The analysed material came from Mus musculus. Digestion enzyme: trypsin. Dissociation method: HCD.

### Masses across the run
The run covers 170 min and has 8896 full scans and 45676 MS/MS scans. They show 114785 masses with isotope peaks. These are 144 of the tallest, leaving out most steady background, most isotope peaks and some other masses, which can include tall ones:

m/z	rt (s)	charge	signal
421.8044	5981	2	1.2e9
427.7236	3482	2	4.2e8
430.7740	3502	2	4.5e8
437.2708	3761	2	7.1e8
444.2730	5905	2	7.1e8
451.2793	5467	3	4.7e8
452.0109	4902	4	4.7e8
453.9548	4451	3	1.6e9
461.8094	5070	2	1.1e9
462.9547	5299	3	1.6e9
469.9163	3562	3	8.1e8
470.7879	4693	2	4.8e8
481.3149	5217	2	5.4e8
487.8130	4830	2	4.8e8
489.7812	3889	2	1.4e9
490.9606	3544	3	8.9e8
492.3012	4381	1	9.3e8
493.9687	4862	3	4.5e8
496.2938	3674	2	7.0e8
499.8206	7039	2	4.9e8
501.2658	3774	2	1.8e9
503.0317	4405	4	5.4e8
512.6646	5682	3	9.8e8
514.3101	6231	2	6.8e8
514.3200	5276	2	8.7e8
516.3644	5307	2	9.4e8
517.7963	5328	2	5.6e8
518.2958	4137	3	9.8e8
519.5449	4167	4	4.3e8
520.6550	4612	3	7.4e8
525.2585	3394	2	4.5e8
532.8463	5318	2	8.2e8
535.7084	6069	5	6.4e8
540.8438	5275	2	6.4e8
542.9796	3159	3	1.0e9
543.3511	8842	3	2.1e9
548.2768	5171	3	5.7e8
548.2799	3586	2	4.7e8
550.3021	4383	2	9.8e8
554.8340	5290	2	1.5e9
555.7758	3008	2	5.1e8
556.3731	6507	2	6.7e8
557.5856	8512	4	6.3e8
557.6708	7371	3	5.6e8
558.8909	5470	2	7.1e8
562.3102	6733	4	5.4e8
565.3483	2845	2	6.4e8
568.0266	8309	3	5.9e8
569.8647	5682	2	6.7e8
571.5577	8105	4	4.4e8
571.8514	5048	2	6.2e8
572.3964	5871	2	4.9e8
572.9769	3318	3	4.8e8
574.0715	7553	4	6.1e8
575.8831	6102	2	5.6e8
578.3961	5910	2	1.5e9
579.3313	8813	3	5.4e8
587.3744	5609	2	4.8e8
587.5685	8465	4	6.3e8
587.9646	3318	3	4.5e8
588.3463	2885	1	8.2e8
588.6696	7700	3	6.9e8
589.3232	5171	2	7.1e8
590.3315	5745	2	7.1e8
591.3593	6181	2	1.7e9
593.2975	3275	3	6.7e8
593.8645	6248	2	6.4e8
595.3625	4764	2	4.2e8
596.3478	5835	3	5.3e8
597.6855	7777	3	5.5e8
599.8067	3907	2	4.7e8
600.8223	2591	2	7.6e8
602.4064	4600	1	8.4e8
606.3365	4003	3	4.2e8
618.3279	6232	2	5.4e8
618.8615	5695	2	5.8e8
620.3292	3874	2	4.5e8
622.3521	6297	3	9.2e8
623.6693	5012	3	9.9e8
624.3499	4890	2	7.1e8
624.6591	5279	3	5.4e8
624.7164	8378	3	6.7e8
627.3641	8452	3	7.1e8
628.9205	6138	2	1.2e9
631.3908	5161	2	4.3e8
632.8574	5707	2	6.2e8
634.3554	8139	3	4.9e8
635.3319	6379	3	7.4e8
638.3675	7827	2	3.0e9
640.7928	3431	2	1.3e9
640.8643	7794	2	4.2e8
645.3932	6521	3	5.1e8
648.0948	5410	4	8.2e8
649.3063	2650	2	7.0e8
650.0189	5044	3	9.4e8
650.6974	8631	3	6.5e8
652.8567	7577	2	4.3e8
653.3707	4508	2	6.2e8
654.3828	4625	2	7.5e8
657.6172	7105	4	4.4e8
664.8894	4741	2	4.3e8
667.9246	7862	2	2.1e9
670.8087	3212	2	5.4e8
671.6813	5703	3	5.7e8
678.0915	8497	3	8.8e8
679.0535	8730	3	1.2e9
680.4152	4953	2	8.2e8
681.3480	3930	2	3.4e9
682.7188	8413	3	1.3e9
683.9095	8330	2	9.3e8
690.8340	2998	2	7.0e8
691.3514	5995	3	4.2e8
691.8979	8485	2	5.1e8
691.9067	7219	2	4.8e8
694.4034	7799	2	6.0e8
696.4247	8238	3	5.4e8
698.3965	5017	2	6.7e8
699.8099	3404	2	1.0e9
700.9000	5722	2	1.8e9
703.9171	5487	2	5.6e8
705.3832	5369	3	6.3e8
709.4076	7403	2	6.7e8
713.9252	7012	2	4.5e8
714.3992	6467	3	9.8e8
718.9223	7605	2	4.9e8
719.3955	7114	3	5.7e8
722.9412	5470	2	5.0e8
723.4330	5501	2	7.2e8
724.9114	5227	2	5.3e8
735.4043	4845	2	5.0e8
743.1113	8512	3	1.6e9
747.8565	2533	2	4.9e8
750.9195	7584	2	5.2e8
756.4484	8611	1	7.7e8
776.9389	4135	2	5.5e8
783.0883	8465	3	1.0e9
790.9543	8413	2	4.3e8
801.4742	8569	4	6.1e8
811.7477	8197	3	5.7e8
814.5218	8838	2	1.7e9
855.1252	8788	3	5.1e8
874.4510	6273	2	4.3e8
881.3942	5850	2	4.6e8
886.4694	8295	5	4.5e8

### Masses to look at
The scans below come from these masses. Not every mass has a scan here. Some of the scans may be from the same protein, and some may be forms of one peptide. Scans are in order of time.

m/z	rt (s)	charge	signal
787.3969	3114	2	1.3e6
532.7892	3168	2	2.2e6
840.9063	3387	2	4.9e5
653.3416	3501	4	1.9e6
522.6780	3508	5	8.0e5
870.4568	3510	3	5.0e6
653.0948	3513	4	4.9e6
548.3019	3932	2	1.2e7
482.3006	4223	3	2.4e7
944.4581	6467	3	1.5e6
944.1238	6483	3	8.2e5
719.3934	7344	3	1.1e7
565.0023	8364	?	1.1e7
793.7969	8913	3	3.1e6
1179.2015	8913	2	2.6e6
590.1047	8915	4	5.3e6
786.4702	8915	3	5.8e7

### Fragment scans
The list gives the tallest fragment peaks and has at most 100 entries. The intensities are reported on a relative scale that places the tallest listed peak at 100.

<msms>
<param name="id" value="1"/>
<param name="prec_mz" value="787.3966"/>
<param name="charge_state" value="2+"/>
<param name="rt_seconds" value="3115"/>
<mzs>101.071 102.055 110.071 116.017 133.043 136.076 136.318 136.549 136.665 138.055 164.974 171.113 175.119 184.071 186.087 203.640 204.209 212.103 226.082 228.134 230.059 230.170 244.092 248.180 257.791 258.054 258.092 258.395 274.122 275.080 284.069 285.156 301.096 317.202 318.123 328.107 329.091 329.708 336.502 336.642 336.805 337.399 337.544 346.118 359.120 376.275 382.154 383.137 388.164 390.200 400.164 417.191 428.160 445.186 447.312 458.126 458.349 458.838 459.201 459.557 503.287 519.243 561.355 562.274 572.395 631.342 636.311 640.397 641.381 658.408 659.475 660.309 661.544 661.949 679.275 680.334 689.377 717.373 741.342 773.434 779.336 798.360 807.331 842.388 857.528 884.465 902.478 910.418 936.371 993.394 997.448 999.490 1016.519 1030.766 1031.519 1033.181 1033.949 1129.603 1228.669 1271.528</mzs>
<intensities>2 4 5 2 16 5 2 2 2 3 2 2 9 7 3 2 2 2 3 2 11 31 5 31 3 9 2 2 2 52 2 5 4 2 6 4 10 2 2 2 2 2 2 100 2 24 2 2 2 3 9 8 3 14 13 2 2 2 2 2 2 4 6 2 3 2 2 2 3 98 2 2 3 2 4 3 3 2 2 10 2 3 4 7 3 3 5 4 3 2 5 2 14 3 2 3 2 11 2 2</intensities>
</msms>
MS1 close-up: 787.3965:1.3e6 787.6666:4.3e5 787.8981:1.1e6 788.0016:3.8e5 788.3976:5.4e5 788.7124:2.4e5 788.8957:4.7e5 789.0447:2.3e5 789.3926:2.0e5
Peptide call: C[Carbamidomethyl]NAVINEDPNAK[TMT6plex]
Estimated probability: 0.99
Source protein: Kinesin-like protein KIF1B (Kif1b, Q60575)
Annotation:
376.275  y1
447.312  y2
561.355  y3
658.408  y4
773.434  y5
902.478  y6
1016.519  y7
1129.603  y8
1228.669  y9
275.080  b2
346.118  b3
445.186  b4
640.397  y4-H2O
641.381  y4-NH3
884.465  y6-H2O
999.490  y7-NH3
258.054  b2-NH3
328.107  b3-H2O
329.091  b3-NH3
428.160  b4-NH3
133.043  a1
318.123  a3
417.191  a4
171.113  int. AV
186.087  int. NA
212.103  int. PN
226.082  int. NE-H2O
228.134  int. IN
244.092  int. NE
285.156  int. NAV
359.120  int. NED
102.055  E immonium
230.170  whole tag

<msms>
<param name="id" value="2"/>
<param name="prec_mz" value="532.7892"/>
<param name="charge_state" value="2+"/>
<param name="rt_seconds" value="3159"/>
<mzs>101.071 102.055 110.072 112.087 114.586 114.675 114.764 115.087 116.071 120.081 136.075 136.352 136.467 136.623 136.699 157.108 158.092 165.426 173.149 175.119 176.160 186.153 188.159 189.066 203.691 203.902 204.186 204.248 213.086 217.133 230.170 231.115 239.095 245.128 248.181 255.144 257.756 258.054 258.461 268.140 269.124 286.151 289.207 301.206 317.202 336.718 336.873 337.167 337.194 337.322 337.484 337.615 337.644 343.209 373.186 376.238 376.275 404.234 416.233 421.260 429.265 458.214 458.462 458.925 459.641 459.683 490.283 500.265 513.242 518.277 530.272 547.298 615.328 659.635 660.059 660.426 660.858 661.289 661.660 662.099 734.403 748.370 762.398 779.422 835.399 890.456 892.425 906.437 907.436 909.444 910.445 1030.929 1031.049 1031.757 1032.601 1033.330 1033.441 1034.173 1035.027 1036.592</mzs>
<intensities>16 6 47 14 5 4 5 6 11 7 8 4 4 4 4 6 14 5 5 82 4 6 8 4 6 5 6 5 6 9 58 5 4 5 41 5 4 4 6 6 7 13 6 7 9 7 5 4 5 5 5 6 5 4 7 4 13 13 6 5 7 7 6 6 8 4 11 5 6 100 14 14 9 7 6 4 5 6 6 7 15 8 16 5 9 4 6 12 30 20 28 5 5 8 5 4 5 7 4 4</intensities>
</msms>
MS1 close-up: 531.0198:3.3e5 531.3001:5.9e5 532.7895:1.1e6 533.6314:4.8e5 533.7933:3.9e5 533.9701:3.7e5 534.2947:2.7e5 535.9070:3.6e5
Peptide call: [TMT6plex]-SSNPFQR
Estimated probability: 0.98
Source protein: Cytochrome c oxidase assembly protein COX11, mitochondrial (Cox11, Q6P8I6)
Annotation:
175.119  y1
547.298  y4
748.370  y6
317.202  b1
404.234  b2
518.277  b3
615.328  b4
762.398  b5
890.456  b6
157.108  y1-H2O
158.092  y1-NH3
286.151  y2-NH3
530.272  y4-NH3
500.265  b3-H2O
289.207  a1
376.238  a2
490.283  a3
734.403  a5
373.186  int. PFQ
101.071  Q immonium
112.087  R-NH3 immonium
120.081  F immonium
230.170  whole tag

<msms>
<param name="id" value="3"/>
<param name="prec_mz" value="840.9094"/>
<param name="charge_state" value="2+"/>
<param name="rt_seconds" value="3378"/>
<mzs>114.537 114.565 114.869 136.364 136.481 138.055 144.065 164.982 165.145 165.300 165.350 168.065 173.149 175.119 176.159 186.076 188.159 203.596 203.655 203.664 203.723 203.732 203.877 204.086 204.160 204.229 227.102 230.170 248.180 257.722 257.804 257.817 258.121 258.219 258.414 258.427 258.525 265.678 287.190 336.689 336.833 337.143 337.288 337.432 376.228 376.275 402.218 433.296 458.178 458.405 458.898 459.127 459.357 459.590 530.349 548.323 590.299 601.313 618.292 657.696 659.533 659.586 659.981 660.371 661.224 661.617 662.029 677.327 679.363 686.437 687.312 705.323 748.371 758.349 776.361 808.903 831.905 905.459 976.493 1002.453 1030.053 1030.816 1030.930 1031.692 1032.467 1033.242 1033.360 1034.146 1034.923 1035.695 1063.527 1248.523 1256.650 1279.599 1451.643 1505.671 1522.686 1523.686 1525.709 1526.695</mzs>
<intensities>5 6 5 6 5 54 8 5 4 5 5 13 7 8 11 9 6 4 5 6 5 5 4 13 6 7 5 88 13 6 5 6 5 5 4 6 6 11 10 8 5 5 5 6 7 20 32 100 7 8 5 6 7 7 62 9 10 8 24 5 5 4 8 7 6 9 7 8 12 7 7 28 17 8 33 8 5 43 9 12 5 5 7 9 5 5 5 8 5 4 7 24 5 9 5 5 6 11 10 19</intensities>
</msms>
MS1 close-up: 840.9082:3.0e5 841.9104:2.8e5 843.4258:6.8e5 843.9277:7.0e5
Peptide call: [TMT6plex]-GDSESAPEMDGK[TMT6plex]
Estimated probability: 0.99
Source protein: TP53-binding protein 1 (Tp53bp1, P70399)
Annotation:
376.275  y1
433.296  y2
548.323  y3
679.363  y4
905.459  y6
976.493  y7
1063.527  y8
1279.599  y10
287.190  b1
402.218  b2
618.292  b4
705.323  b5
776.361  b6
1002.453  b8
1248.523  b10
687.312  b5-H2O
758.349  b6-H2O
590.299  a4
677.327  a5
748.371  a6
831.905  p-H2O(2+)
230.170  whole tag

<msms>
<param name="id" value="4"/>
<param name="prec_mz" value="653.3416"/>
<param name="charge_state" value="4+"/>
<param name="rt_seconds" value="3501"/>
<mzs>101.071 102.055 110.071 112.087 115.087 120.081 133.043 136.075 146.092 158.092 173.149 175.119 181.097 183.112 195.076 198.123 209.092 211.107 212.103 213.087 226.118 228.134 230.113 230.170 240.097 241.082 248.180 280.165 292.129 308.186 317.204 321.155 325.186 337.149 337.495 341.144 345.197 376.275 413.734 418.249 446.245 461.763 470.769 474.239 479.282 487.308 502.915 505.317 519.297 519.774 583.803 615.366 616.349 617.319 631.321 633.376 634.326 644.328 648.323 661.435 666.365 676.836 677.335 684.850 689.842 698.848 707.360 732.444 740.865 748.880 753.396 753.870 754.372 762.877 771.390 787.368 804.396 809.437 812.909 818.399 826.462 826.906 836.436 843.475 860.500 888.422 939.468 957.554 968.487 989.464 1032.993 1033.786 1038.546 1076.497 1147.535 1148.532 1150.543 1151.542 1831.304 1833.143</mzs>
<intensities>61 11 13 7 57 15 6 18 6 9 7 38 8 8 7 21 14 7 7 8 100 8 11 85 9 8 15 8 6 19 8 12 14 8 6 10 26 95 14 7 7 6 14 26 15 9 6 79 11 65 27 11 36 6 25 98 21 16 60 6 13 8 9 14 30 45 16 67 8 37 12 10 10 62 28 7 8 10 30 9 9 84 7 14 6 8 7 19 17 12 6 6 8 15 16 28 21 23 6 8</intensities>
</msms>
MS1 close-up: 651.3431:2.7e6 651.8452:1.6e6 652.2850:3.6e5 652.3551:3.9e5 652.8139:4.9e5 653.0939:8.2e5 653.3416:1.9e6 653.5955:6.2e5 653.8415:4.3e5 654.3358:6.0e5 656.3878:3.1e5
Peptide call: [TMT6plex]-DEPVRPDQETQQPQVQEK[TMT6plex] picked at isotope +1
Estimated probability: 0.99
Source protein: TP53-binding protein 1 (Tp53bp1, P70399)
Annotation:
376.275  y1
505.317  y2
633.376  y3
732.444  y4
860.500  y5
957.554  y6
479.282  y6(2+)
345.197  b1
474.239  b2
826.462  b5
413.734  b5(2+)
1038.546  b7
519.774  b7(2+)
583.803  b8(2+)
648.323  b9(2+)
698.848  b10(2+)
762.877  b11(2+)
826.906  b12(2+)
939.468  b14(2+)
487.308  y2-H2O
615.366  y3-H2O
616.349  y3-NH3
308.186  y3-H2O(2+)
843.475  y5-NH3
470.769  y6-NH3(2+)
809.437  b5-NH3
689.842  b10-H2O(2+)
753.870  b11-H2O(2+)
818.399  b12-NH3(2+)
317.204  a1
446.245  a2
198.123  int. QP-CO
212.103  int. TQ-H2O
213.087  int. PD
226.118  int. QP
228.134  int. QV
230.113  int. TQ
325.186  int. PQV
341.144  int. PDQ
101.071  Q immonium
102.055  E immonium
112.087  R-NH3 immonium
230.170  whole tag
754.372  b11-H2O(2+) 13C

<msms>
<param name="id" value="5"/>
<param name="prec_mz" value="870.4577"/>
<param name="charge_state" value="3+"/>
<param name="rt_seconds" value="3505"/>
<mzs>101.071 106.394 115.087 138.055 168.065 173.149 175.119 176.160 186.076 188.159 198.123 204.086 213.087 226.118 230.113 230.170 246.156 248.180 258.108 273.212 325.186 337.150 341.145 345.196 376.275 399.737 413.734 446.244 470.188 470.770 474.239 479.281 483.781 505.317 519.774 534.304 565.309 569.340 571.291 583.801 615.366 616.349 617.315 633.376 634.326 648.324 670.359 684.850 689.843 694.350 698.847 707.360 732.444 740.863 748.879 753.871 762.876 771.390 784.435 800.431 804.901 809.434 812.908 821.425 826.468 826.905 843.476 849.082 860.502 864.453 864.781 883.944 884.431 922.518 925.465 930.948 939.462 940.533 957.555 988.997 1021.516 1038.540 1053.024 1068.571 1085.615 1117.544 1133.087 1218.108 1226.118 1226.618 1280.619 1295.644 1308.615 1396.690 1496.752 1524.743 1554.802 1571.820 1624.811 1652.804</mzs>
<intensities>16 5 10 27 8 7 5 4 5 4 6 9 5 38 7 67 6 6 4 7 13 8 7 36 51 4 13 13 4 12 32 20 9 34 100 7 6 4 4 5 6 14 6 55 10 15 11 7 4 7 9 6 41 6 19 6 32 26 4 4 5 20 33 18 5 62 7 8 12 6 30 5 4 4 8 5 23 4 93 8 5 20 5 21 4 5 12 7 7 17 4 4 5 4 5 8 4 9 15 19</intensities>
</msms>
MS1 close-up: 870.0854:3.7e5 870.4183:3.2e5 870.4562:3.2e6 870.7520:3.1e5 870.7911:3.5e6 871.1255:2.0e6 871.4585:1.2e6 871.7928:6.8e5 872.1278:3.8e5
Peptide call: [TMT6plex]-DEPVRPDQETQQPQVQEK[TMT6plex]
Estimated probability: 0.99
Source protein: TP53-binding protein 1 (Tp53bp1, P70399)
Annotation:
376.275  y1
505.317  y2
633.376  y3
732.444  y4
860.502  y5
957.555  y6
479.281  y6(2+)
1085.615  y7
1571.820  y11
1068.571  y16(2+)
1133.087  y17(2+)
345.196  b1
474.239  b2
571.291  b3
670.359  b4
826.468  b5
413.734  b5(2+)
1038.540  b7
519.774  b7(2+)
583.801  b8(2+)
1295.644  b9
648.324  b9(2+)
1396.690  b10
698.847  b10(2+)
1524.743  b11
762.876  b11(2+)
1652.804  b12
826.905  b12(2+)
939.462  b14(2+)
988.997  b15(2+)
1053.024  b16(2+)
1117.544  b17(2+)
615.366  y3-H2O
616.349  y3-NH3
843.476  y5-NH3
940.533  y6-NH3
470.770  y6-NH3(2+)
534.304  y7-H2O(2+)
1554.802  y11-NH3
883.944  y13-NH3(2+)
809.434  b5-NH3
1021.516  b7-NH3
689.843  b10-H2O(2+)
753.871  b11-H2O(2+)
930.948  b14-NH3(2+)
446.244  a2
1496.752  a11
1624.811  a12
864.453  p-H2O(3+)
864.781  p-NH3(3+)
198.123  int. QP-CO
213.087  int. PD
226.118  int. QP
230.113  int. TQ
258.108  int. QE
325.186  int. PQV
341.145  int. PDQ
470.188  int. PDQE
565.309  int. PVRPD
101.071  Q immonium
230.170  whole tag

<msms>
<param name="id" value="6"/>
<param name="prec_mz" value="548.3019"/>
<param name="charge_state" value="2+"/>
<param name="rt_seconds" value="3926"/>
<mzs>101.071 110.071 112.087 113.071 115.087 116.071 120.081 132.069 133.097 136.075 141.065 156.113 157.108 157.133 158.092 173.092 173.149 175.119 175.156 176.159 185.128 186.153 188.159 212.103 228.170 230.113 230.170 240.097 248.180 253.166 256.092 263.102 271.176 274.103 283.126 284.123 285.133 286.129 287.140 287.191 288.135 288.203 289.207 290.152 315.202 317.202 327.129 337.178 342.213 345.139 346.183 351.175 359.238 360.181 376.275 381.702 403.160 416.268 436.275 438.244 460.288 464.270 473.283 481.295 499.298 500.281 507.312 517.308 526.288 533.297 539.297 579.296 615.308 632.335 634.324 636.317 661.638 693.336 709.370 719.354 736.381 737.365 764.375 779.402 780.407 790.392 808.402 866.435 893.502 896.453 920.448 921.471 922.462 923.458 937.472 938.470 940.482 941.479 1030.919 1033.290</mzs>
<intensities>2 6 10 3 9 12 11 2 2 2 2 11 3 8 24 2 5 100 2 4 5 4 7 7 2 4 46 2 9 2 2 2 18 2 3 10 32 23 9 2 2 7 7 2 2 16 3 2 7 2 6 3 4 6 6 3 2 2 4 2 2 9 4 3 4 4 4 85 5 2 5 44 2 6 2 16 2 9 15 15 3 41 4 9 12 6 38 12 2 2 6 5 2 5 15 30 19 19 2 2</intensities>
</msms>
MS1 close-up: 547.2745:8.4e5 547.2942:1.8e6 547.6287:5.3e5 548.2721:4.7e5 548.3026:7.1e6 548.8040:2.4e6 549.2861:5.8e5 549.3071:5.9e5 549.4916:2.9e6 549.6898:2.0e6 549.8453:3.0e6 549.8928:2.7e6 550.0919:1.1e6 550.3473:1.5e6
Peptide call: [TMT6plex]-SFDGTALR
Estimated probability: 0.99
Source protein: HEAT repeat-containing protein 3 (Heatr3, Q8BQM4)
Annotation:
175.119  y1
288.203  y2
359.238  y3
460.288  y4
517.308  y5
632.335  y6
779.402  y7
317.202  b1
464.270  b2
579.296  b3
636.317  b4
737.365  b5
808.402  b6
157.108  y1-H2O
158.092  y1-NH3
271.176  y2-NH3
342.213  y3-NH3
499.298  y5-H2O
500.281  y5-NH3
615.308  y6-NH3
719.354  b5-H2O
790.392  b6-H2O
289.207  a1
436.275  a2
709.370  a5
780.407  a6
539.297  p-H2O(2+)
157.133  int. AL-CO
173.092  int. TA
185.128  int. AL
212.103  int. GTA-H2O
230.113  int. GTA
256.092  int. DGT-H2O
263.102  int. FD
274.103  int. DGT
345.139  int. DGTA
112.087  R-NH3 immonium
120.081  F immonium
230.170  whole tag

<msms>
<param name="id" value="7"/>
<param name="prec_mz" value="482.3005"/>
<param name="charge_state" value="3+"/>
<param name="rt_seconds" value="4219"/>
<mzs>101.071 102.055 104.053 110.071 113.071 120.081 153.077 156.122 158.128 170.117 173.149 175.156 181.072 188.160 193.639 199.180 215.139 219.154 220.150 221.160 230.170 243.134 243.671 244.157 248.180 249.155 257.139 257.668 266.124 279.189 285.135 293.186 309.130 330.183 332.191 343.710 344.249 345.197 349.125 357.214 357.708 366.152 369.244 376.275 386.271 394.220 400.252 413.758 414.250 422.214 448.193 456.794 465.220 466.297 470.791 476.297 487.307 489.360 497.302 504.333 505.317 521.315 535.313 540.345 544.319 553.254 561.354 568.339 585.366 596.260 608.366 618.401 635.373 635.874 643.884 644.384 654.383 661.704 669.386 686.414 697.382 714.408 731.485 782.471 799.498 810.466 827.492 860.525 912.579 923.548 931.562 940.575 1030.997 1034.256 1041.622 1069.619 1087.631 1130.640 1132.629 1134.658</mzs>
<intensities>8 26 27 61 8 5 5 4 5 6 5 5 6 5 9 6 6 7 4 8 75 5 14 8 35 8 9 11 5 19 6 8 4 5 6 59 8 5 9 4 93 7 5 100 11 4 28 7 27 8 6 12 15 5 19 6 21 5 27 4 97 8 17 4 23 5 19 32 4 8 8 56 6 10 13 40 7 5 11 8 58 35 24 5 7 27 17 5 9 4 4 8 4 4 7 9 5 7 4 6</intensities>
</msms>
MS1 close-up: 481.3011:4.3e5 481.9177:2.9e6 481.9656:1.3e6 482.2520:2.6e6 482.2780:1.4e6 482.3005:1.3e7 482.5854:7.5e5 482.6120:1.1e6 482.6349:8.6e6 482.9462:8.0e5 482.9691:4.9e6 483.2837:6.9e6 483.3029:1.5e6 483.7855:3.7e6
Peptide call: [TMT6plex]-RQAELLEK[TMT6plex]
Estimated probability: 0.90
Annotation:
376.275  y1
505.317  y2
618.401  y3
731.485  y4
860.525  y5
931.562  y6
386.271  b1
193.639  b1(2+)
257.668  b2(2+)
585.366  b3
293.186  b3(2+)
714.408  b4
357.708  b4(2+)
827.492  b5
414.250  b5(2+)
940.575  b6
470.791  b6(2+)
1069.619  b7
535.313  b7(2+)
487.307  y2-H2O
244.157  y2-H2O(2+)
521.315  y7-H2O(2+)
497.302  b2-NH3
249.155  b2-NH3(2+)
568.339  b3-NH3
697.382  b4-NH3
810.466  b5-NH3
923.548  b6-NH3
686.414  a4
799.498  a5
912.579  a6
1041.622  a7
476.297  p-H2O(3+)
215.139  int. EL-CO
243.134  int. EL
101.071  Q immonium
102.055  E immonium
230.170  whole tag

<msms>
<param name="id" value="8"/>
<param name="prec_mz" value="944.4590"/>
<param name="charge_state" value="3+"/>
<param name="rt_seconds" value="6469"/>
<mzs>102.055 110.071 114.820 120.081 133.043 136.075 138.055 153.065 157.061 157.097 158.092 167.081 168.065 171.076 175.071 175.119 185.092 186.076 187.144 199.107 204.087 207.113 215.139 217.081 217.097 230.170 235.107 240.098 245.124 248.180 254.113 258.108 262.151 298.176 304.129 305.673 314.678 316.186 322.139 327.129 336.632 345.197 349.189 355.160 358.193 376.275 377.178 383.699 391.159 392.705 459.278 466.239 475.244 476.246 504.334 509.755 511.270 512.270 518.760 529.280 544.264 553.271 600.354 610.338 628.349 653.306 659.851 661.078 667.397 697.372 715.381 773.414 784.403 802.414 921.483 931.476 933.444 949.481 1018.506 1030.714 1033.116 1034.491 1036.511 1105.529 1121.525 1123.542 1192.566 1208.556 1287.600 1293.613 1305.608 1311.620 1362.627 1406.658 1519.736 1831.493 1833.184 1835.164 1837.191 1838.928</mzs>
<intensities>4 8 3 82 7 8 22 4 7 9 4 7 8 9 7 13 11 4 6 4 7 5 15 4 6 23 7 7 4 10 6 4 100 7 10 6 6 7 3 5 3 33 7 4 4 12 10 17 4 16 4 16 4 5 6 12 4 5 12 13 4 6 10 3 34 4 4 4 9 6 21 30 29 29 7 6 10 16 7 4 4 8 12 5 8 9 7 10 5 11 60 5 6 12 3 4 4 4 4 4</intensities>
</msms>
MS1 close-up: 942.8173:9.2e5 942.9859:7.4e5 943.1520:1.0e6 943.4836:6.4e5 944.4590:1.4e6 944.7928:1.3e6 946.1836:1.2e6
Peptide call: [TMT6plex]-DPSVSSFSSSTLTPSSTC[Carbamidomethyl]PSLVDSR picked at isotope +1
Estimated probability: 0.99
Source protein: Kinesin-like protein KIF1B (Kif1b, Q60575)
Annotation:
175.119  y1
262.151  y2
377.178  y3
476.246  y4
773.414  y7
933.444  y8
1034.491  y9
1121.525  y10
1208.556  y11
1305.608  y12
653.306  y12(2+)
1406.658  y13
1519.736  y14
345.197  b1
529.280  b3
628.349  b4
715.381  b5
802.414  b6
949.481  b7
1036.511  b8
1123.542  b9
1311.620  b11
158.092  y1-NH3
245.124  y2-NH3
1287.600  y12-H2O
511.270  b3-H2O
610.338  b4-H2O
697.372  b5-H2O
784.403  b6-H2O
931.476  b7-H2O
1018.506  b8-H2O
1105.529  b9-H2O
1192.566  b10-H2O
1293.613  b11-H2O
600.354  a4
921.483  a7
157.061  int. SS-H2O
157.097  int. PS-CO
167.081  int. PS-H2O
175.071  int. SS
185.092  int. PS
187.144  int. TL-CO
199.107  int. TP
207.113  int. SF-CO
215.139  int. TL
217.097  int. SF-H2O
235.107  int. SF
298.176  int. PSL
304.129  int. SSF-H2O
316.186  int. TLT
322.139  int. SSF
512.270  int. PSLVD
120.081  F immonium
133.043  C(cam) immonium
230.170  whole tag

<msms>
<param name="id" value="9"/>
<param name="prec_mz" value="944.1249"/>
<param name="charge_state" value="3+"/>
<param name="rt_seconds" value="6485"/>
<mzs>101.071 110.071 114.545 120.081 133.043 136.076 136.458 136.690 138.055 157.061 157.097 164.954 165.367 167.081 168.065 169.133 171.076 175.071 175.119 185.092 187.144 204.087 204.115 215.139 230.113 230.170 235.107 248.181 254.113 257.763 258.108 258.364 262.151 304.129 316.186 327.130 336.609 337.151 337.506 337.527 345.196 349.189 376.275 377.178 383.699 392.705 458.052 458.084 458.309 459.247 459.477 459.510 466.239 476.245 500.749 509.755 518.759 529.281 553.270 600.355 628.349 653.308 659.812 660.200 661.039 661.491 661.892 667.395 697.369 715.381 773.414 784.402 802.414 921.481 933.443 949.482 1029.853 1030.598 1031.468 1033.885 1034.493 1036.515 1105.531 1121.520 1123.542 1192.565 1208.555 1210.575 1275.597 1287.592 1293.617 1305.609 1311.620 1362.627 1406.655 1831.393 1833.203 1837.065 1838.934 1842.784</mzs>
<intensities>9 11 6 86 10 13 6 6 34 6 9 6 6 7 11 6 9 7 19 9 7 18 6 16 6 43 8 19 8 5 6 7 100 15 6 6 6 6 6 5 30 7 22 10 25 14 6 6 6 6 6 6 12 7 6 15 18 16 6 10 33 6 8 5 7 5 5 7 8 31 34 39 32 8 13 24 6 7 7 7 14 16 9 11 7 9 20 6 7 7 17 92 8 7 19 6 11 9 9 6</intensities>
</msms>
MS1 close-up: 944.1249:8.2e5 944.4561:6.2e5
Peptide call: [TMT6plex]-DPSVSSFSSSTLTPSSTC[Carbamidomethyl]PSLVDSR
Estimated probability: 0.99
Source protein: Kinesin-like protein KIF1B (Kif1b, Q60575)
Annotation:
175.119  y1
262.151  y2
377.178  y3
476.245  y4
773.414  y7
933.443  y8
1034.493  y9
1121.520  y10
1208.555  y11
1305.609  y12
653.308  y12(2+)
1406.655  y13
345.196  b1
529.281  b3
628.349  b4
715.381  b5
802.414  b6
949.482  b7
1036.515  b8
1123.542  b9
1210.575  b10
1311.620  b11
230.113  y4-NH3(2+)
1287.592  y12-H2O
697.369  b5-H2O
784.402  b6-H2O
1105.531  b9-H2O
1192.565  b10-H2O
1293.617  b11-H2O
600.355  a4
921.481  a7
157.061  int. SS-H2O
157.097  int. PS-CO
167.081  int. PS-H2O
175.071  int. SS
185.092  int. PS
187.144  int. TL-CO
215.139  int. TL
235.107  int. SF
316.186  int. TLT
120.081  F immonium
133.043  C(cam) immonium
230.170  whole tag

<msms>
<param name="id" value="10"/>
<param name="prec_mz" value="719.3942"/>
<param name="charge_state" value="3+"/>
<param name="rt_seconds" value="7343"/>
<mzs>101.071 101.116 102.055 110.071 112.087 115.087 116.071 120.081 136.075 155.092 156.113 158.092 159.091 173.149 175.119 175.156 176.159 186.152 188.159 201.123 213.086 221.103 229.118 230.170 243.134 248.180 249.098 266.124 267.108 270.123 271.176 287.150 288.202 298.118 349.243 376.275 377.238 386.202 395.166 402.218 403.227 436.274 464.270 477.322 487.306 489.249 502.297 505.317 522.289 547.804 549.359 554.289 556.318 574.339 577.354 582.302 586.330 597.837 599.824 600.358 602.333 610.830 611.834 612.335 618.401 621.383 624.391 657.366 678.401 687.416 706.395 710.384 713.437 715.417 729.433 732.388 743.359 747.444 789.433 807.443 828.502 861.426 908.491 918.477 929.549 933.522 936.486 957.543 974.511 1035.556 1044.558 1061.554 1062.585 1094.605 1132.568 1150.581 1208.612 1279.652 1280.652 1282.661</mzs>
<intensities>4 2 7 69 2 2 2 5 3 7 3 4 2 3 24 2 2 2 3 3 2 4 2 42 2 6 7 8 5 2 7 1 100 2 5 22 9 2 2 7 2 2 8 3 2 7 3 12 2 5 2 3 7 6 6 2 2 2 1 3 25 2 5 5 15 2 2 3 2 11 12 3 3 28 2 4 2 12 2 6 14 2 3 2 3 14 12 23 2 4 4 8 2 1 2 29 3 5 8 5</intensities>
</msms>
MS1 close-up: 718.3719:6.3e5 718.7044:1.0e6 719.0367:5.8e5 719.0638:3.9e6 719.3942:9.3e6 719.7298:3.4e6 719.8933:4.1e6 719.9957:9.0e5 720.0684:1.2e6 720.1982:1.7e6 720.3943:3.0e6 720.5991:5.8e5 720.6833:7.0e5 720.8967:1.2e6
Peptide call: [TMT6plex]-GDSLILEHQWELEK[TMT6plex] picked at isotope +1
Estimated probability: 0.90
Source protein: Kinesin-like protein KIF1B (Kif1b, Q60575)
Annotation:
376.275  y1
505.317  y2
618.401  y3
747.444  y4
933.522  y5
599.824  y7(2+)
556.318  y11(3+)
402.218  b2
489.249  b3
602.333  b4
715.417  b5
828.502  b6
957.543  b7
1094.605  b8
547.804  b8(2+)
611.834  b9(2+)
487.306  y2-H2O
729.433  y4-H2O
1044.558  y6-NH3
522.289  y6-H2O(2+)
574.339  a4
929.549  a7
395.166  int. EHQ
101.071  Q immonium
102.055  E immonium
110.071  H immonium
159.091  W immonium
230.170  whole tag
612.335  b9(2+) 13C

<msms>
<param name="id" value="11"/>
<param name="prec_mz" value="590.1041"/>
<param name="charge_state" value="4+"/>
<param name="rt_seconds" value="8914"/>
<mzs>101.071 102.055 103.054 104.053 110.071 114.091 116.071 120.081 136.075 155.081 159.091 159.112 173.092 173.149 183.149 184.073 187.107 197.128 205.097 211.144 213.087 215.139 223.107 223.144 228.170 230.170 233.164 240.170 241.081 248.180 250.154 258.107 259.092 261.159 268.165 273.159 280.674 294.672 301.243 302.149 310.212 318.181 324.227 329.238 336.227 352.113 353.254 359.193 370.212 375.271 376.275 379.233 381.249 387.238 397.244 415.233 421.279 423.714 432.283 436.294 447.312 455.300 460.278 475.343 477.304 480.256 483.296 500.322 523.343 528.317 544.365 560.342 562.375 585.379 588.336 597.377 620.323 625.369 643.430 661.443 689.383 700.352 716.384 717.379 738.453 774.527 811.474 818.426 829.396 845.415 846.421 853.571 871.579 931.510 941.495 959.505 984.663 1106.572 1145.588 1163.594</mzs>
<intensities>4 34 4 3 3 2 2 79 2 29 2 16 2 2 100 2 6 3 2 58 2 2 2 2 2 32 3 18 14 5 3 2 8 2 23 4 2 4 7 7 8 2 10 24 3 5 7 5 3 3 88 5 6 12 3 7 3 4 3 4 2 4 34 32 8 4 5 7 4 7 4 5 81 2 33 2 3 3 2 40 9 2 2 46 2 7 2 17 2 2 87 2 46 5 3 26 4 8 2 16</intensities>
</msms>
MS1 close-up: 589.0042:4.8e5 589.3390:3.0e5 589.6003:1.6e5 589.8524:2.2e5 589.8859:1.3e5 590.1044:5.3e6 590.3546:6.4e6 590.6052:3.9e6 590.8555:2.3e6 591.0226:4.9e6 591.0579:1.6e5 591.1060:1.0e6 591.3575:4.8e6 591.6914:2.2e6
Peptide call: [TMT6plex]-VMQEEIFGPILPIVSVK[TMT6plex]
Estimated probability: 0.99
Source protein: Aldehyde dehydrogenase family 3 member A2 (Aldh3a2, P47740)
Annotation:
376.275  y1
475.343  y2
562.375  y3
661.443  y4
774.527  y5
871.579  y6
436.294  y6(2+)
984.663  y7
329.238  b1
460.278  b2
588.336  b3
717.379  b4
846.421  b5
959.505  b6
1106.572  b7
1163.594  b8
544.365  y3-H2O
643.430  y4-H2O
853.571  y6-H2O
700.352  b4-NH3
829.396  b5-NH3
941.495  b6-H2O
1145.588  b8-H2O
301.243  a1
432.283  a2
560.342  a3
689.383  a4
818.426  a5
931.510  a6
155.081  int. GP
159.112  int. VS-CO
183.149  int. PI-CO
187.107  int. VS
205.097  int. FG
211.144  int. PI
233.164  int. IF-CO
241.081  int. EE-H2O
258.107  int. QE
259.092  int. EE
261.159  int. IF
268.165  int. GPI
302.149  int. FGP
310.212  int. PIV
318.181  int. IFG
324.227  int. PIL
381.249  int. GPIL
397.244  int. PIVS
415.233  int. IFGP
421.279  int. PILP
101.071  Q immonium
102.055  E immonium
104.053  M immonium
120.081  F immonium
230.170  whole tag

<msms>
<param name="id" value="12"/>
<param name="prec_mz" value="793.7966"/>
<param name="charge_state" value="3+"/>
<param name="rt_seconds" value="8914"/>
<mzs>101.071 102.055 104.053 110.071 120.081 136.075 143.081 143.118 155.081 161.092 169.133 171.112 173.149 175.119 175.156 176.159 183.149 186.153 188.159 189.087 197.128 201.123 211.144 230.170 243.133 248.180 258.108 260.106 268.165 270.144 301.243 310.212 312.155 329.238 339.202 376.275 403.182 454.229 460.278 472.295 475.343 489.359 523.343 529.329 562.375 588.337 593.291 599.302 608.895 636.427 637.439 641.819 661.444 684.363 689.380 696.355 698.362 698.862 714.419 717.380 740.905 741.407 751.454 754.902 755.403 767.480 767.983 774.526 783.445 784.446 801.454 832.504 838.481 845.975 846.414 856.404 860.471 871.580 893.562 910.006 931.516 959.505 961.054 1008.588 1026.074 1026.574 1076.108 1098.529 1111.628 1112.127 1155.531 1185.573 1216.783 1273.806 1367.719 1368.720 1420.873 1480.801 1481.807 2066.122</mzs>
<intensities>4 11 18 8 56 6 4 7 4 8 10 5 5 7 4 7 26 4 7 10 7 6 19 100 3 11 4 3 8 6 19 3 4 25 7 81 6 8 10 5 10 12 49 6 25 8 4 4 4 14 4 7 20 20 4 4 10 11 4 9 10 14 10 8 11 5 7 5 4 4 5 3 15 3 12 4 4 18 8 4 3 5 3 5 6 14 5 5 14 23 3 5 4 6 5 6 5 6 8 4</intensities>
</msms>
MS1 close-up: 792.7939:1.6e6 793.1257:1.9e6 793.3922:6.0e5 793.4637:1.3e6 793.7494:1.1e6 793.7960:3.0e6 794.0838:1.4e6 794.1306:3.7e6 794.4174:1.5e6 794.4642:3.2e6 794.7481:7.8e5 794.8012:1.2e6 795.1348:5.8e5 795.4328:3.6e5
Peptide call: unknown

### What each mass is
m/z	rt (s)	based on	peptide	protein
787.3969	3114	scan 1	C[Carbamidomethyl]NAVINEDPNAK[TMT6plex]	Kif1b
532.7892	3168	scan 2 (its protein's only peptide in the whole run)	[TMT6plex]-SSNPFQR	Cox11 (rests on one peptide)
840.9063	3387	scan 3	[TMT6plex]-GDSESAPEMDGK[TMT6plex]	Tp53bp1
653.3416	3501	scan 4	[TMT6plex]-DEPVRPDQETQQPQVQEK[TMT6plex] picked at isotope +1	Tp53bp1
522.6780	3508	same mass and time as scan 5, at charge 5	[TMT6plex]-DEPVRPDQETQQPQVQEK[TMT6plex]	Tp53bp1
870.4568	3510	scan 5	[TMT6plex]-DEPVRPDQETQQPQVQEK[TMT6plex]	Tp53bp1
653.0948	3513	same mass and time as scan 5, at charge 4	[TMT6plex]-DEPVRPDQETQQPQVQEK[TMT6plex]	Tp53bp1
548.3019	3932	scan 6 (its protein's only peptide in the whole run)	[TMT6plex]-SFDGTALR	Heatr3 (rests on one peptide)
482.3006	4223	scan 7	[TMT6plex]-RQAELLEK[TMT6plex]	-
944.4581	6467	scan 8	[TMT6plex]-DPSVSSFSSSTLTPSSTC[Carbamidomethyl]PSLVDSR picked at isotope +1	Kif1b
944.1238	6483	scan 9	[TMT6plex]-DPSVSSFSSSTLTPSSTC[Carbamidomethyl]PSLVDSR	Kif1b
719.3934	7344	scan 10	[TMT6plex]-GDSLILEHQWELEK[TMT6plex] picked at isotope +1	Kif1b
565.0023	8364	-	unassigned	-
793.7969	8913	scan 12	unassigned	-
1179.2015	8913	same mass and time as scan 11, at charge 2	[TMT6plex]-VMQEEIFGPILPIVSVK[TMT6plex]	Aldh3a2
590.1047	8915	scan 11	[TMT6plex]-VMQEEIFGPILPIVSVK[TMT6plex]	Aldh3a2
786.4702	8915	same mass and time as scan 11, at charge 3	[TMT6plex]-VMQEEIFGPILPIVSVK[TMT6plex]	Aldh3a2

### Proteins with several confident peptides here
- Scans 1, 8, 9 and 10: 3 peptides of Kinesin-like protein KIF1B (Kif1b, Q60575). These scans cover residues 356-367, 1485-1498 and 1618-1642 of its 1816 residues.
- Scans 3, 4 and 5: 2 peptides of TP53-binding protein 1 (Tp53bp1, P70399). These scans cover residues 832-849 and 963-974 of its 1969 residues.